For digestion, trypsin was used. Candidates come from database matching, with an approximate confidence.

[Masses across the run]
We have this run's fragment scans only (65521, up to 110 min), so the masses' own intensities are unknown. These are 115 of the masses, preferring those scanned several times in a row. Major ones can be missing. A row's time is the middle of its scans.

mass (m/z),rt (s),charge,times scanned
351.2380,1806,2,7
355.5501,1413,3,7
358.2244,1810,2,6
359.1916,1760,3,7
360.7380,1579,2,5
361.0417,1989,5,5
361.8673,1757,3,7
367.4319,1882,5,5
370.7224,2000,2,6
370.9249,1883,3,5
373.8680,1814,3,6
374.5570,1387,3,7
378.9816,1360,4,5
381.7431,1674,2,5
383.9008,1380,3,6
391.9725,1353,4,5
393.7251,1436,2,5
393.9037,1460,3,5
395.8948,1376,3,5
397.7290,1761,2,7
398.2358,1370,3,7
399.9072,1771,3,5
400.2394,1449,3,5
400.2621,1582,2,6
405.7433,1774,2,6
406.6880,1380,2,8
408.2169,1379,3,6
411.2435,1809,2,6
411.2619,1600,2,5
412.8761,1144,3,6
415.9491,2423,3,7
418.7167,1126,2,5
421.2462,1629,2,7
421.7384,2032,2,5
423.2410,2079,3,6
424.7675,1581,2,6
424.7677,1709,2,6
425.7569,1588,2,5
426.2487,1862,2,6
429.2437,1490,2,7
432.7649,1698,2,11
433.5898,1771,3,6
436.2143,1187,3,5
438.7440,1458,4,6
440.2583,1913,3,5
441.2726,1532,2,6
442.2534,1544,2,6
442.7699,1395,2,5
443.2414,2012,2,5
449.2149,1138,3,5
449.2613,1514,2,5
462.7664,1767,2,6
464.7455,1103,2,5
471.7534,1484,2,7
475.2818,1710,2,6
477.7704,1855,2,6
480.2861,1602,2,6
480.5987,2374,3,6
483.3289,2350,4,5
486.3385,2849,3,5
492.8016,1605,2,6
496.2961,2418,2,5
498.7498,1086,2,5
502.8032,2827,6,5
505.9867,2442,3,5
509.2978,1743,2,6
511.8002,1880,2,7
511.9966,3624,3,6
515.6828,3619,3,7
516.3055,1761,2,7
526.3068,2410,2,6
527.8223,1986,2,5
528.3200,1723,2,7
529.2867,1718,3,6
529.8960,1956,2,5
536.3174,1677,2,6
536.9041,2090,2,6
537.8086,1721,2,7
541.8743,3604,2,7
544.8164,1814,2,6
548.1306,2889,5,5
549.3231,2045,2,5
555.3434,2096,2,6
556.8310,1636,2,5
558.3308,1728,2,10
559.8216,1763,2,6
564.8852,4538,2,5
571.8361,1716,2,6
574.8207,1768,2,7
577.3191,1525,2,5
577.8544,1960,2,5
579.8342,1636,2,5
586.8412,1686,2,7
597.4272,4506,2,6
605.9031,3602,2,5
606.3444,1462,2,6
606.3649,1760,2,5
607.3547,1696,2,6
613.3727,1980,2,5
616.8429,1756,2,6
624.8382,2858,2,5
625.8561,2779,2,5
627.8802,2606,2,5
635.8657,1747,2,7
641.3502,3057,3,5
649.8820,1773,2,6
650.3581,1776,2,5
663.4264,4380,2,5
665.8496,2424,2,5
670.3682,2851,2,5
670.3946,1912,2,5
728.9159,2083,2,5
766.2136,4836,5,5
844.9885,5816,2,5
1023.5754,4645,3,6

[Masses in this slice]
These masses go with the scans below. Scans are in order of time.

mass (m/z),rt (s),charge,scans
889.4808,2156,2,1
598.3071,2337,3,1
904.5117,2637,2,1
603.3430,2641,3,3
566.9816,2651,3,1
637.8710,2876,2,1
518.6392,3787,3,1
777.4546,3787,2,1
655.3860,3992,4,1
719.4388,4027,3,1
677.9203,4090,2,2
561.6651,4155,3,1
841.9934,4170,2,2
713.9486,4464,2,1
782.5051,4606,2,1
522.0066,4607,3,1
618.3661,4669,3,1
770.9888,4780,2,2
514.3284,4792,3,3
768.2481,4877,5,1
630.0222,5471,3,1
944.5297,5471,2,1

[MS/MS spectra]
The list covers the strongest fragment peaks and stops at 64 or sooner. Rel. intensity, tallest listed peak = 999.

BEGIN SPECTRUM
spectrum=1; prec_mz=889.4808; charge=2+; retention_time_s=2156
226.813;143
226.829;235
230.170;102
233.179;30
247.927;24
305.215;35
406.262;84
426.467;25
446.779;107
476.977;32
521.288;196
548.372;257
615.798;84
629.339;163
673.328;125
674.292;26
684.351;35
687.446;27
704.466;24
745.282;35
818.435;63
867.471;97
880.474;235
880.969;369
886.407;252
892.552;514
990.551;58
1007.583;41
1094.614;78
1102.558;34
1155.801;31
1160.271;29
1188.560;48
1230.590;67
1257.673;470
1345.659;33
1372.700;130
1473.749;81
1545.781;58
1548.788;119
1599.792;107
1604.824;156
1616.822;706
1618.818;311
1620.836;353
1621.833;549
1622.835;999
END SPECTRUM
Call: [+304.2071]-TDYSDSTRPK[+304.2071]
Assignment confidence: secure, 99%
Ion assignments:
548.372 y2
704.466 y3
892.552 y5
446.779 y5^2+
1007.583 y6
1094.614 y7
1257.673 y8
629.339 y8^2+
1372.700 y9
406.262 b1
521.288 b2
684.351 b3
886.407 b5
1230.590 b8
615.798 b8^2+
687.446 y3-NH3
990.551 y6-NH3
880.474 precursor-H2O^2+
880.969 precursor-NH3^2+
305.215 tag ion

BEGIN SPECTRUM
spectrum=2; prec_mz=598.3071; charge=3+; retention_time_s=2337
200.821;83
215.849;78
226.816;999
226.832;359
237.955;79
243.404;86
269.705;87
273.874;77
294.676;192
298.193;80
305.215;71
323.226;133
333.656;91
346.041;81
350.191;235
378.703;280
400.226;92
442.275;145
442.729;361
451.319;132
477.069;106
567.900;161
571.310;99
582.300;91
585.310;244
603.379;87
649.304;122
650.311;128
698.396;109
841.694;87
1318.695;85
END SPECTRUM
Call: [+304.2071]-HEQGAGFIAQGM[+15.9949]AR
Assignment confidence: probable, 90%
Ion assignments:
649.304 y6
442.275 b1
571.310 b2
350.191 b3^2+
378.703 b4^2+
442.729 b6^2+
585.310 y6-CH4SO
698.396 y7-CH4SO
305.215 tag ion

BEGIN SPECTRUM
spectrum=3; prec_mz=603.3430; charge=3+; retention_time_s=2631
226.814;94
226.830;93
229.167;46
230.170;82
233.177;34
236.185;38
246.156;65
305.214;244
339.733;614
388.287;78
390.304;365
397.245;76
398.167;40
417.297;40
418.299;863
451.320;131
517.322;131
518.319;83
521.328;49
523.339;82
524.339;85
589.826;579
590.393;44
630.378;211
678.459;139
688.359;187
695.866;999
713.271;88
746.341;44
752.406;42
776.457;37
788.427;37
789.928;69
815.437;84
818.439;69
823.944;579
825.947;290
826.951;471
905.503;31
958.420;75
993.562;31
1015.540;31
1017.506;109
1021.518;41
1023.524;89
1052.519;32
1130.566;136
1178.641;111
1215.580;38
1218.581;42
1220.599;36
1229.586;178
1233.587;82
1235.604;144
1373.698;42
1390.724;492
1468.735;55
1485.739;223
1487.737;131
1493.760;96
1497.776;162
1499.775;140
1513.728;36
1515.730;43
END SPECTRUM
Call: [+304.2071]-IPDGQAEDARK[+304.2071]
Assignment confidence: secure, 99%
Ion assignments:
451.320 y1
678.459 y3
339.733 y3^2+
397.245 y4^2+
993.562 y6
1178.641 y8
589.826 y8^2+
1390.724 y10
695.866 y10^2+
418.299 b1
630.378 b3
1015.540 b7
1130.566 b8
590.393 y2-NH3
776.457 y4-NH3
905.503 y5-NH3
1373.698 y10-NH3
390.304 a1
398.167 internal PDGQ
305.214 tag ion

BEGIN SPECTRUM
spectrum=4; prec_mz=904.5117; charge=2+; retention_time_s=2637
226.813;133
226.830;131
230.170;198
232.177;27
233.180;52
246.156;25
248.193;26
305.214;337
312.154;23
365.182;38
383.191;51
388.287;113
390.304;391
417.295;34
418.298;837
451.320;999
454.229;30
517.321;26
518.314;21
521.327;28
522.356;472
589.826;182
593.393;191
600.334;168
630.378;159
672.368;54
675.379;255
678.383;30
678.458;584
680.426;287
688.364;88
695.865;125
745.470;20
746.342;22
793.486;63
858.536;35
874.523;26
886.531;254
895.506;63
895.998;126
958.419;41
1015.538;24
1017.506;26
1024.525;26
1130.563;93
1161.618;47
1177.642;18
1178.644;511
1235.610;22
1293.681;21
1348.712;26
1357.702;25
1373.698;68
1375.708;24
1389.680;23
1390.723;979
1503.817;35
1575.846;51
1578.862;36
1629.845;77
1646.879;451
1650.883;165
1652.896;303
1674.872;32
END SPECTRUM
The same neutral mass as scan 3, in a different charge state and at about the same time. The peaks in common include that scan's b7, b8, y1, y3, y8, y8^2+, y10 and y10^2+.
Call: [+304.2071]-IPDGQAEDARK[+304.2071]
Assignment confidence: secure, 98%
Ion assignments:
451.320 y1
678.458 y3
793.486 y4
1178.644 y8
589.826 y8^2+
1293.681 y9
1390.723 y10
695.865 y10^2+
418.298 b1
630.378 b3
1015.538 b7
1130.563 b8
1357.702 b10
1161.618 y8-NH3
1373.698 y10-NH3
390.304 a1
895.506 precursor-H2O^2+
895.998 precursor-NH3^2+
305.214 tag ion

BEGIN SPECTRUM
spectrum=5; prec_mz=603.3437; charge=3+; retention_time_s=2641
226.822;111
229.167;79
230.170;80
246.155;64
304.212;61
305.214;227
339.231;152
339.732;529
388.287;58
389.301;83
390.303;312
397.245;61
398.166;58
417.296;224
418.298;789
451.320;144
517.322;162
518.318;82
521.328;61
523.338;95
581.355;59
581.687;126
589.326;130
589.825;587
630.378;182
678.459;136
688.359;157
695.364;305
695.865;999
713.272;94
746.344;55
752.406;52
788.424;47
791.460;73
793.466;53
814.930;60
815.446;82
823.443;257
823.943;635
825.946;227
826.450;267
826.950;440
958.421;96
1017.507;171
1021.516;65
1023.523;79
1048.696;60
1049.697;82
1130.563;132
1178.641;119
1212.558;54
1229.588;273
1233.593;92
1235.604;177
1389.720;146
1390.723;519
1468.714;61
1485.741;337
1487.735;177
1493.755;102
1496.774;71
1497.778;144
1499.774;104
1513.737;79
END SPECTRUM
The same neutral mass as scan 4, at another charge and at about the same time. Recurring here: that scan's b3, b8, y1, y3, y8, y8^2+, y10 and y10^2+.
Call: [+304.2071]-IPDGQAEDARK[+304.2071]
Assignment confidence: secure, 99%
Ion assignments:
451.320 y1
304.212 y2^2+
678.459 y3
339.732 y3^2+
397.245 y4^2+
1178.641 y8
589.825 y8^2+
1390.723 y10
695.865 y10^2+
418.298 b1
630.378 b3
1130.563 b8
390.303 a1
398.166 internal PDGQ
305.214 tag ion

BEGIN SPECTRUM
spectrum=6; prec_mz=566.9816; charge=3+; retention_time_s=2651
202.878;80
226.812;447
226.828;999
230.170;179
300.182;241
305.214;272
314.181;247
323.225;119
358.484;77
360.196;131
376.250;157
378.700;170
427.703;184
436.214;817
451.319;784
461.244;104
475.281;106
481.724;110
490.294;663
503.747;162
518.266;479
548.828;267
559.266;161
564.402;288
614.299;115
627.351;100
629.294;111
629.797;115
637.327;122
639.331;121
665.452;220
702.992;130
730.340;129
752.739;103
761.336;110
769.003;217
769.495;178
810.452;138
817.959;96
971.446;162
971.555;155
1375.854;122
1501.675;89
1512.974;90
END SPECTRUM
Call: [+304.2071]-ANHEDYTIK[+304.2071]
Assignment confidence: secure, 99%
Ion assignments:
451.319 y1
564.402 y2
665.452 y3
376.250 b1
490.294 b2
627.351 b3
314.181 b3^2+
378.700 b4^2+
436.214 b5^2+
427.703 b5-NH3^2+
559.266 b7-H2O^2+
305.214 tag ion

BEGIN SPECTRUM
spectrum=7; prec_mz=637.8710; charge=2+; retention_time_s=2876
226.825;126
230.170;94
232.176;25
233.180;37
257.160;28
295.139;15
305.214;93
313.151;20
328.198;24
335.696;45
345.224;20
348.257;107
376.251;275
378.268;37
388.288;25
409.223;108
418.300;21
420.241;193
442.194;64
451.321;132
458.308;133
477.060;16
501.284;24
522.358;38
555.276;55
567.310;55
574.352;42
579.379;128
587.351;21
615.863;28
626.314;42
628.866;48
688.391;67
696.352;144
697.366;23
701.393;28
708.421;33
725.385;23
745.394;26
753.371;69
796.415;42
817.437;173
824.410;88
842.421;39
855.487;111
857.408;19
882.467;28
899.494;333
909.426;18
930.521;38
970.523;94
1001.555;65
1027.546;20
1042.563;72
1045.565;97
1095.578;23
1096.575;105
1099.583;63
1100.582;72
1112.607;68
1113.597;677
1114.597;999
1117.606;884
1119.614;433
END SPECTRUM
Call: [+304.2071]-APTNELAVR
Assignment confidence: secure, 99%
Ion assignments:
345.224 y3
458.308 y4
587.351 y5
701.393 y6
899.494 y8
376.251 b1
574.352 b3
688.391 b4
817.437 b5
930.521 b6
1001.555 b7
257.160 y2-NH3
328.198 y3-NH3
882.467 y8-NH3
348.257 a1
628.866 precursor-H2O^2+
295.139 internal PTN-H2O
313.151 internal PTN
442.194 internal PTNE
555.276 internal PTNEL
626.314 internal PTNELA
305.214 tag ion

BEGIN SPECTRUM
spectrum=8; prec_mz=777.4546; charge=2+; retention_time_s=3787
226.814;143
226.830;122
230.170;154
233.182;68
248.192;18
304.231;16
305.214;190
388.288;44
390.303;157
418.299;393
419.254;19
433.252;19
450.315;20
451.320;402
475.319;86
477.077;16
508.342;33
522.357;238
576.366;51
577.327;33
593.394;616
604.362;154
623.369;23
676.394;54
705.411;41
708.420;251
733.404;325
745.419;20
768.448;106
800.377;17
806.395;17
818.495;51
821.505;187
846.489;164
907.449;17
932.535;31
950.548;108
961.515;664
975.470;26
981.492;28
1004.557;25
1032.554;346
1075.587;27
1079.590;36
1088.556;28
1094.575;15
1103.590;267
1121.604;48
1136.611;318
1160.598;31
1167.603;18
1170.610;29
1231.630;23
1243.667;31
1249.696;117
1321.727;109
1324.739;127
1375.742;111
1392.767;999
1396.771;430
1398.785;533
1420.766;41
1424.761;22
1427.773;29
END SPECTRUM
Call: [+304.2071]-LGEELDAAK[+304.2071]
Assignment confidence: secure, 99%
Ion assignments:
451.320 y1
522.357 y2
593.394 y3
708.420 y4
821.505 y5
950.548 y6
1079.590 y7
1136.611 y8
418.299 b1
475.319 b2
604.362 b3
733.404 b4
846.489 b5
961.515 b6
1032.554 b7
1103.590 b8
932.535 y6-H2O
390.303 a1
576.366 a3
705.411 a4
818.495 a5
1004.557 a7
768.448 precursor-H2O^2+
305.214 tag ion

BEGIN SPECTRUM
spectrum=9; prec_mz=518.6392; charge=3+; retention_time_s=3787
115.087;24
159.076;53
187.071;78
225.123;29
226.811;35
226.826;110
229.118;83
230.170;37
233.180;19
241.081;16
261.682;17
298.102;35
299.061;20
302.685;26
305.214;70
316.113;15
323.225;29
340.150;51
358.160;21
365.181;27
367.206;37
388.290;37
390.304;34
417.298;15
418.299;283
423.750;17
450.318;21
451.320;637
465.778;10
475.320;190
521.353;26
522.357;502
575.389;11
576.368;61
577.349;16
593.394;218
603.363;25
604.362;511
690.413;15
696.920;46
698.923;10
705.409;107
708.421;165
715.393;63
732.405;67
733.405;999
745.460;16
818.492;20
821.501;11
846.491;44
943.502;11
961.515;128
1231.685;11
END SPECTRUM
Same neutral mass as scan 8, in a different charge state and at about the same time. Recurring here: that scan's b4, b5, b6, y1, y2, y3, y4 and y5.
Call: [+304.2071]-LGEELDAAK[+304.2071]
Assignment confidence: secure, 99%
Ion assignments:
451.320 y1
522.357 y2
261.682 y2^2+
593.394 y3
708.421 y4
821.501 y5
418.299 b1
475.320 b2
604.362 b3
733.405 b4
846.491 b5
961.515 b6
690.413 y4-H2O
715.393 b4-H2O
943.502 b6-H2O
390.304 a1
576.368 a3
705.409 a4
818.492 a5
159.076 internal GE-CO
187.071 internal GE
229.118 internal LD
298.102 internal GEE-H2O
316.113 internal GEE
340.150 internal ELD-H2O
358.160 internal ELD
305.214 tag ion

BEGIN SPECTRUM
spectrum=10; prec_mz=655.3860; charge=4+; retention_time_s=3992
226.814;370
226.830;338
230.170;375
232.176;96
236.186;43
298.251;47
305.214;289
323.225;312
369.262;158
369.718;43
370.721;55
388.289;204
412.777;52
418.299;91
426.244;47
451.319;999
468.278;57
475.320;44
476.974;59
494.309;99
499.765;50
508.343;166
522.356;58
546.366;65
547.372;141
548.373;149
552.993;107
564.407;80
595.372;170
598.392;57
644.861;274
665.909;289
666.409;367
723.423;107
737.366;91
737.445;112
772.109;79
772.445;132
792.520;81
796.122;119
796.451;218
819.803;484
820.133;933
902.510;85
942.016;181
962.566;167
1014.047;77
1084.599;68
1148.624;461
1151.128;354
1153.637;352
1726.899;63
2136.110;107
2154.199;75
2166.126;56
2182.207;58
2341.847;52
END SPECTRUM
Call: [+304.2071]-K[+304.2071]SYWDVLRPQAASGK[+304.2071]
Assignment confidence: secure, 99%
Ion assignments:
451.319 y1
508.343 y2
595.372 y3
666.409 y4
737.445 y5
962.566 y7
665.909 y10^2+
723.423 y11^2+
369.262 b1^2+
412.777 b2^2+
494.309 b3^2+
644.861 b5^2+
552.993 b8^3+
1084.599 b14^2+
305.214 tag ion

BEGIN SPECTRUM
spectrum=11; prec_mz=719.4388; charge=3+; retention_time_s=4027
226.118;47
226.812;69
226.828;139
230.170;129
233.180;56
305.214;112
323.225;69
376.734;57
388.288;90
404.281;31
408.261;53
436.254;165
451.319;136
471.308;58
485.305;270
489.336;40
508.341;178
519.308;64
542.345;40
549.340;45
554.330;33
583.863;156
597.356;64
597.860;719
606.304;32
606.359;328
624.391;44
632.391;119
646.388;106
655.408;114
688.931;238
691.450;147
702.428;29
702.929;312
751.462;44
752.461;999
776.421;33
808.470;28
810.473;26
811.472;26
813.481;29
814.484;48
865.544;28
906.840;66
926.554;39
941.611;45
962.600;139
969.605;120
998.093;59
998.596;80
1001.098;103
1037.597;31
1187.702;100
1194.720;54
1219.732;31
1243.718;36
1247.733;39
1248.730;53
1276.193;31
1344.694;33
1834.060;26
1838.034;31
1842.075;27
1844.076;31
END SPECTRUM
Call: [+304.2071]-MTK[+304.2071]PQPIPFGK[+304.2071]
Assignment confidence: secure, 99%
Ion assignments:
451.319 y1
508.341 y2
655.408 y3
752.461 y4
376.734 y4^2+
865.544 y5
962.600 y6
1187.702 y8
436.254 b1
969.605 b3
485.305 b3^2+
1194.720 b5
597.860 b5^2+
646.388 b6^2+
702.929 b7^2+
751.462 b8^2+
408.261 a1
941.611 a3
226.118 internal PQ
305.214 tag ion

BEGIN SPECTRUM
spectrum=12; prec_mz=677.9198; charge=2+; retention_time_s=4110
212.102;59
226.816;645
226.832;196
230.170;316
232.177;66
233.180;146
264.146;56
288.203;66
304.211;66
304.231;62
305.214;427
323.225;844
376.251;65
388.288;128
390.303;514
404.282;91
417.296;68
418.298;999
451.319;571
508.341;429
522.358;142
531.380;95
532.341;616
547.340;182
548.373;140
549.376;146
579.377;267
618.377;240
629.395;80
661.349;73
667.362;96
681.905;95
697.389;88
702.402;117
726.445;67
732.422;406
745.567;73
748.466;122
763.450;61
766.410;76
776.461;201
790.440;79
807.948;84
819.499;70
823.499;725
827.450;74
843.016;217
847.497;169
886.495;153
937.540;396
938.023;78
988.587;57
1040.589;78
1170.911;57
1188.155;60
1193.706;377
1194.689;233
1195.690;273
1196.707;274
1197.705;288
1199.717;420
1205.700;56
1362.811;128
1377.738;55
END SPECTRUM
Call: [+304.2071]-INPFAGK[+304.2071]
Assignment confidence: secure, 99%
Ion assignments:
451.319 y1
508.341 y2
579.377 y3
726.445 y4
823.499 y5
937.540 y6
418.298 b1
532.341 b2
629.395 b3
776.461 b4
847.497 b5
390.303 a1
748.466 a4
819.499 a5
305.214 tag ion

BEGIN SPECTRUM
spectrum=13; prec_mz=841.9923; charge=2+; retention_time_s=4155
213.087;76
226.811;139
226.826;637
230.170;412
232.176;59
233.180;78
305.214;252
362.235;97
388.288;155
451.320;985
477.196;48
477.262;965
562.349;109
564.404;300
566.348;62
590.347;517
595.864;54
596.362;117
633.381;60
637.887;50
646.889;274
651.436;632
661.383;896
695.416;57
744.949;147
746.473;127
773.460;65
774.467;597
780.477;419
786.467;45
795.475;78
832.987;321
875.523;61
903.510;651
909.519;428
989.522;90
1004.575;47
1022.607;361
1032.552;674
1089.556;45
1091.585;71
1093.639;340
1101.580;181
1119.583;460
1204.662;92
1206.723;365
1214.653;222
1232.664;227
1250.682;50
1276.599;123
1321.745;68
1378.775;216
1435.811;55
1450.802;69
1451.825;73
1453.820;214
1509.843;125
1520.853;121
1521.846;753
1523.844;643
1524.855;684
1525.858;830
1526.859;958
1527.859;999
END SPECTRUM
Call: [+304.2071]-GDLALEESLK[+304.2071]
Assignment confidence: secure, 99%
Ion assignments:
451.320 y1
564.404 y2
651.436 y3
780.477 y4
909.519 y5
1022.607 y6
1093.639 y7
1206.723 y8
1321.745 y9
362.235 b1
477.262 b2
590.347 b3
661.383 b4
774.467 b5
903.510 b6
1032.552 b7
1119.583 b8
1232.664 b9
1101.580 b8-H2O
1214.653 b9-H2O
562.349 a3
746.473 a5
1091.585 a8
832.987 precursor-H2O^2+
305.214 tag ion

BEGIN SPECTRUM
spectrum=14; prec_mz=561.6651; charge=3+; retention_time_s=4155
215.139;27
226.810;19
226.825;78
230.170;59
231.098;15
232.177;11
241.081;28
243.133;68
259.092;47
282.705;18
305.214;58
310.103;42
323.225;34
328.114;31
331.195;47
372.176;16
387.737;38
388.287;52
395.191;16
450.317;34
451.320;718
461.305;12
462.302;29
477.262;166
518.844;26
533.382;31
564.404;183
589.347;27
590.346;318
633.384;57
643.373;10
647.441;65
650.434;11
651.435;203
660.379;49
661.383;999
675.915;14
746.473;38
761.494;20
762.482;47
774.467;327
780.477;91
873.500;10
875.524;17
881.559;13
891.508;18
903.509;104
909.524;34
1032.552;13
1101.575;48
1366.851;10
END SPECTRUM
The same neutral mass as scan 13, in a different charge state and at about the same time. Shared peaks include that scan's b5, b6, b7, y1, y2, y3, y4 and y5.
Call: [+304.2071]-GDLALEESLK[+304.2071]
Assignment confidence: secure, 99%
Ion assignments:
451.320 y1
564.404 y2
282.705 y2^2+
651.435 y3
780.477 y4
909.524 y5
477.262 b2
590.346 b3
661.383 b4
774.467 b5
903.509 b6
1032.552 b7
891.508 y5-H2O
643.373 b4-H2O
1101.575 b8-H2O
633.384 a4
746.473 a5
215.139 internal LE-CO
231.098 internal EE-CO
241.081 internal EE-H2O
243.133 internal LE
259.092 internal EE
372.176 internal LEE
305.214 tag ion

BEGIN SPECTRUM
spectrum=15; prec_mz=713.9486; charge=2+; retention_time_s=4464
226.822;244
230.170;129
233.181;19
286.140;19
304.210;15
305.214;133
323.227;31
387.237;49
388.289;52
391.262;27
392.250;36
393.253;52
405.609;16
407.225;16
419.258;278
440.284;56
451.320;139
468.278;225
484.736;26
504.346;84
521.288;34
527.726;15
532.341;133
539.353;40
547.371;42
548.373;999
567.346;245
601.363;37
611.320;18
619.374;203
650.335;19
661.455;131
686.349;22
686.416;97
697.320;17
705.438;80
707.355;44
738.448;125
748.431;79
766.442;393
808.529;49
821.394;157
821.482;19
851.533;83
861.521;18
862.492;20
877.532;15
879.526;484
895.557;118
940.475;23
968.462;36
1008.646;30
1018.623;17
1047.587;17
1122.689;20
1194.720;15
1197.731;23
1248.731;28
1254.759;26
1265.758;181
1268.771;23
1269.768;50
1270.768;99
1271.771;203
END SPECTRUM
Call: [+304.2071]-NISFLPK[+304.2071]
Assignment confidence: secure, 99%
Ion assignments:
451.320 y1
548.373 y2
661.455 y3
808.529 y4
895.557 y5
1008.646 y6
419.258 b1
532.341 b2
619.374 b3
766.442 b4
879.526 b5
601.363 b3-H2O
748.431 b4-H2O
861.521 b5-H2O
862.492 b5-NH3
391.262 a1
504.346 a2
738.448 a4
851.533 a5
705.438 precursor-NH3^2+
305.214 tag ion

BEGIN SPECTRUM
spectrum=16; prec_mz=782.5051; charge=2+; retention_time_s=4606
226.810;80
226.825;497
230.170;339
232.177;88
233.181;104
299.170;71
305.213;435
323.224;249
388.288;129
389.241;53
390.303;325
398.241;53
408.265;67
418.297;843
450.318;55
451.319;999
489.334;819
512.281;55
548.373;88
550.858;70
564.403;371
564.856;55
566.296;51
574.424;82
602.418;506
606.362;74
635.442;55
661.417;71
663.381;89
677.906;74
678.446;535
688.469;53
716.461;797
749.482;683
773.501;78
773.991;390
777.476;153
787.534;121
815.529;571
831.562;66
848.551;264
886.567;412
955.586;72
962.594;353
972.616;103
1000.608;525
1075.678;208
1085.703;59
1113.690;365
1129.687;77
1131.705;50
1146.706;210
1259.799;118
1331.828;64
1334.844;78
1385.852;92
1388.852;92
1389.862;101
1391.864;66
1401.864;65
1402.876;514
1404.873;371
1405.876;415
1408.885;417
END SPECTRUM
Call: [+304.2071]-LALNVANIK[+304.2071]
Assignment confidence: probable, 95%
Ion assignments:
451.319 y1
564.403 y2
678.446 y3
749.482 y4
848.551 y5
962.594 y6
1075.678 y7
1146.706 y8
418.297 b1
489.334 b2
602.418 b3
716.461 b4
815.529 b5
886.567 b6
1000.608 b7
1113.690 b8
661.417 y3-NH3
1129.687 y8-NH3
390.303 a1
574.424 a3
688.469 a4
787.534 a5
972.616 a7
1085.703 a8
773.501 precursor-H2O^2+
773.991 precursor-NH3^2+
299.170 internal ALN
398.241 internal ALNV
305.213 tag ion

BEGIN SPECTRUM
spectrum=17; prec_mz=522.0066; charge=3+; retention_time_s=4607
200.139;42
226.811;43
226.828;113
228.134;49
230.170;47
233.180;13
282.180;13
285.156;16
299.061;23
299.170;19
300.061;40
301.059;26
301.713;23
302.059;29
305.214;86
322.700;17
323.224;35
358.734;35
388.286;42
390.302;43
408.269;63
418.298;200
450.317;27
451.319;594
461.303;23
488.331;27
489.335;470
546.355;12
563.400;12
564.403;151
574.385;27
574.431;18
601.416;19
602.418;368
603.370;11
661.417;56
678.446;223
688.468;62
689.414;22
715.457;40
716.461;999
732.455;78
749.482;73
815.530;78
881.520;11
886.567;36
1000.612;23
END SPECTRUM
Same neutral mass as scan 16, in a different charge state and at about the same time. The peaks in common include that scan's b4, b5, b6, b7, y1, y2, y3 and y4.
Call: [+304.2071]-LALNVANIK[+304.2071]
Assignment confidence: probable, 95%
Ion assignments:
451.319 y1
564.403 y2
678.446 y3
749.482 y4
418.298 b1
489.335 b2
602.418 b3
716.461 b4
815.530 b5
886.567 b6
1000.612 b7
661.417 y3-NH3
732.455 y4-NH3
390.302 a1
688.468 a4
200.139 internal LN-CO
228.134 internal LN
285.156 internal NVA
299.170 internal ALN
305.214 tag ion

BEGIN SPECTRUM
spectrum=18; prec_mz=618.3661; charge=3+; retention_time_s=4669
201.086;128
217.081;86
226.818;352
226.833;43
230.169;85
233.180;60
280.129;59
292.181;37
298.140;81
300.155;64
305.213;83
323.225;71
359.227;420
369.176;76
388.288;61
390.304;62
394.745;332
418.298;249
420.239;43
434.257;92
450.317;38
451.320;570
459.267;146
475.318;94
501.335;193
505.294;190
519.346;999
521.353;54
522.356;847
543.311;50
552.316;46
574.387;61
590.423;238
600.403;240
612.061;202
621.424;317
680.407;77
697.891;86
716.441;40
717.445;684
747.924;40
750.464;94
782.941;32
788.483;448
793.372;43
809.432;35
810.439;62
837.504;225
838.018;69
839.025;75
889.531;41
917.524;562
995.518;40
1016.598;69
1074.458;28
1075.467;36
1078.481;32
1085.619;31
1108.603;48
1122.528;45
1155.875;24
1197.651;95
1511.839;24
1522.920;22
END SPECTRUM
Call: [+304.2071]-Q[+0.9840]AIVAEVSEVAK[+304.2071]
Assignment confidence: secure, 99%
Ion assignments:
451.320 y1
522.356 y2
621.424 y3
750.464 y4
837.504 y5
434.257 b1
505.294 b2
717.445 b4
788.483 b5
917.524 b6
1016.598 b7
1085.619 b8-H2O
889.531 a6
201.086 internal AE
217.081 internal SE
300.155 internal VAE
305.213 tag ion

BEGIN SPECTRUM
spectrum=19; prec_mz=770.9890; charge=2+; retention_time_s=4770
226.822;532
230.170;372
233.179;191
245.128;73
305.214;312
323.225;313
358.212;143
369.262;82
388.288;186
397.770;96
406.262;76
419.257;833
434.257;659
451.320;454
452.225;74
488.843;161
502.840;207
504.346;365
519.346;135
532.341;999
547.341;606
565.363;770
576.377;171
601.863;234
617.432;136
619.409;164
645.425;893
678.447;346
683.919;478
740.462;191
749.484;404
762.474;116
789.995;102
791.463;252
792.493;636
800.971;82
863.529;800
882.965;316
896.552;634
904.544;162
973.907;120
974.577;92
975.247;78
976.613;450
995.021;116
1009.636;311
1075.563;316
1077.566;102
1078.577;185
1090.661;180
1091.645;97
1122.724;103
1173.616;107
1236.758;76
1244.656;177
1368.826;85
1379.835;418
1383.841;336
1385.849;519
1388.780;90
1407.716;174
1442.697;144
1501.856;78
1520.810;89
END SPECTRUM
Call: [+304.2071]-NIIFAINK[+304.2071]
Assignment confidence: secure, 99%
Ion assignments:
451.320 y1
565.363 y2
678.447 y3
749.484 y4
896.552 y5
1009.636 y6
1122.724 y7
419.257 b1
532.341 b2
645.425 b3
792.493 b4
863.529 b5
976.613 b6
1090.661 b7
504.346 a2
617.432 a3
762.474 precursor-NH3^2+
305.214 tag ion

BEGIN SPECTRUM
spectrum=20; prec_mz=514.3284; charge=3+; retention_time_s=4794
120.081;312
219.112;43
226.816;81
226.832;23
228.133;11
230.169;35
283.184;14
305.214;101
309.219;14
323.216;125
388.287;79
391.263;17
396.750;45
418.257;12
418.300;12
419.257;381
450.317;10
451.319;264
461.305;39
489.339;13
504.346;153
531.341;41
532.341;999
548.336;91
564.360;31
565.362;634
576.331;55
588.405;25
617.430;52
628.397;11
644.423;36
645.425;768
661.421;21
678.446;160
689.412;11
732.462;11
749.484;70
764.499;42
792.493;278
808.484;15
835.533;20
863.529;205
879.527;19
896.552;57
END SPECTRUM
The same neutral mass as scan 19, at another charge and at about the same time. Recurring here: scan 19's b3, b4, b5, y1, y2, y3, y4 and y5.
Call: [+304.2071]-NIIFAINK[+304.2071]
Assignment confidence: secure, 99%
Ion assignments:
451.319 y1
565.362 y2
283.184 y2^2+
678.446 y3
749.484 y4
896.552 y5
419.257 b1
532.341 b2
645.425 b3
792.493 b4
863.529 b5
548.336 y2-NH3
661.421 y3-NH3
732.462 y4-NH3
879.527 y5-NH3
628.397 b3-NH3
391.263 a1
504.346 a2
617.430 a3
764.499 a4
835.533 a5
219.112 internal FA
228.133 internal IN
120.081 imm. F
305.214 tag ion

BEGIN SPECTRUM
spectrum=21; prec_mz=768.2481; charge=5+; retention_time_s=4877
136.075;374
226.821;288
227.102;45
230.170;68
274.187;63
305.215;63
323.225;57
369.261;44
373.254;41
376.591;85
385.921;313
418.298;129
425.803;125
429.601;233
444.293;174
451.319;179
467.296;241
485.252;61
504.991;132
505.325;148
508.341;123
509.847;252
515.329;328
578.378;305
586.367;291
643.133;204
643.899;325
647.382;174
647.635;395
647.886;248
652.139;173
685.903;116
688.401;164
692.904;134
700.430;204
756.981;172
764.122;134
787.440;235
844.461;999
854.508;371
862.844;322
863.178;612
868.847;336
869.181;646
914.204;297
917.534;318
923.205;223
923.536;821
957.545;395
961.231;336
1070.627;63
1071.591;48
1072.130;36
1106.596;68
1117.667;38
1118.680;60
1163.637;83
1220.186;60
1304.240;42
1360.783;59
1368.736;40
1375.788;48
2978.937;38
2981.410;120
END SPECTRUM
Call: [+304.2071]-K[+304.2071]IPAHMIIIASHRPDITTYLLGSNAAAVVR
Assignment confidence: secure, 99%
Ion assignments:
274.187 y2
373.254 y3
444.293 y4
515.329 y5
586.367 y6
787.440 y8
844.461 y9
957.545 y10
1070.627 y11
1106.596 y21^2+
369.261 b1^2+
425.803 b2^2+
509.847 b4^2+
578.378 b5^2+
385.921 b5^3+
643.899 b6^2+
429.601 b6^3+
467.296 b7^3+
756.981 b8^2+
504.991 b8^3+
868.847 b18^3+
923.205 b19^3+
1375.788 b19-NH3^2+
136.075 imm. Y
305.215 tag ion
505.325 b8^3+ 13C
869.181 b18^3+ 13C

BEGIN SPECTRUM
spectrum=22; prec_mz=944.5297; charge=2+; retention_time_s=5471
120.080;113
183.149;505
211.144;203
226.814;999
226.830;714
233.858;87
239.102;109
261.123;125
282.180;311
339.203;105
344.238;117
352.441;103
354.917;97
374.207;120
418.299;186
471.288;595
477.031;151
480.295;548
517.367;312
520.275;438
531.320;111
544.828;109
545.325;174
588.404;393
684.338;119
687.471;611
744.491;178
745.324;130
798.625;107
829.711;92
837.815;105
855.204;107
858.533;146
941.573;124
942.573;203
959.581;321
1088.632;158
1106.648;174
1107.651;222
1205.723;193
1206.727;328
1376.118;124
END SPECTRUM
Call: [+304.2071]-LVAVGNTFVYPIAGY
Assignment confidence: secure, 99%
Ion assignments:
239.102 y2
520.275 y5
418.299 b1
517.367 b2
588.404 b3
687.471 b4
744.491 b5
858.533 b6
959.581 b7
1106.648 b8
1205.723 b9
941.573 b7-H2O
1088.632 b8-H2O
282.180 internal PIA
339.203 internal PIAG
374.207 internal YPI
120.080 imm. F
1107.651 b8 13C

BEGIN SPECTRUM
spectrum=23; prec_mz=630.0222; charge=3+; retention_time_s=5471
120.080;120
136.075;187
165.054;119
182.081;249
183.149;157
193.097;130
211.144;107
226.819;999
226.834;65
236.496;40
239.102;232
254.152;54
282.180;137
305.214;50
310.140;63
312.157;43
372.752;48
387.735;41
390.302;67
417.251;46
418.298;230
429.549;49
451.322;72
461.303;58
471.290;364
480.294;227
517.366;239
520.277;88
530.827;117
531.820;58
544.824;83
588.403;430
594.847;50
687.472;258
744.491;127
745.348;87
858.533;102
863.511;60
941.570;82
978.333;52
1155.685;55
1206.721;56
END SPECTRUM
Same neutral mass as scan 22, at another charge and at about the same time. Shared peaks include scan 22's b1, b2, b3, b4, b5, b6, y2 and y5.
Call: [+304.2071]-LVAVGNTFVYPIAGY
Assignment confidence: secure, 99%
Ion assignments:
182.081 y1
239.102 y2
310.140 y3
520.277 y5
418.298 b1
517.366 b2
588.403 b3
687.472 b4
744.491 b5
858.533 b6
941.570 b7-H2O
390.302 a1
183.149 internal PI-CO
211.144 internal PI
282.180 internal PIA
120.080 imm. F
136.075 imm. Y
305.214 tag ion

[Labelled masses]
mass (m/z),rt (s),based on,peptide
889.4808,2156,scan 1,[+304.2071]-TDYSDSTRPK[+304.2071]
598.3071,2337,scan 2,[+304.2071]-HEQGAGFIAQGM[+15.9949]AR
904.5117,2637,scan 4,[+304.2071]-IPDGQAEDARK[+304.2071]
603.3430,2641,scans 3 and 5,[+304.2071]-IPDGQAEDARK[+304.2071]
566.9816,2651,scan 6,[+304.2071]-ANHEDYTIK[+304.2071]
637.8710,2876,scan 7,[+304.2071]-APTNELAVR
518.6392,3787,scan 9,[+304.2071]-LGEELDAAK[+304.2071]
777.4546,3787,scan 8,[+304.2071]-LGEELDAAK[+304.2071]
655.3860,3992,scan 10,[+304.2071]-K[+304.2071]SYWDVLRPQAASGK[+304.2071]
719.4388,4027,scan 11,[+304.2071]-MTK[+304.2071]PQPIPFGK[+304.2071]
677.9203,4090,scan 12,[+304.2071]-INPFAGK[+304.2071]
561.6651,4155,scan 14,[+304.2071]-GDLALEESLK[+304.2071]
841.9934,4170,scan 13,[+304.2071]-GDLALEESLK[+304.2071]
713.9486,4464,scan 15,[+304.2071]-NISFLPK[+304.2071]
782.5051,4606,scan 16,[+304.2071]-LALNVANIK[+304.2071]
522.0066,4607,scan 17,[+304.2071]-LALNVANIK[+304.2071]
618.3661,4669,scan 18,[+304.2071]-Q[+0.9840]AIVAEVSEVAK[+304.2071]
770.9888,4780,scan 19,[+304.2071]-NIIFAINK[+304.2071]
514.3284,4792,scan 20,[+304.2071]-NIIFAINK[+304.2071]
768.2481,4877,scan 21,[+304.2071]-K[+304.2071]IPAHMIIIASHRPDITTYLLGSNAAAVVR
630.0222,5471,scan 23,[+304.2071]-LVAVGNTFVYPIAGY
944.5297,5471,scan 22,[+304.2071]-LVAVGNTFVYPIAGY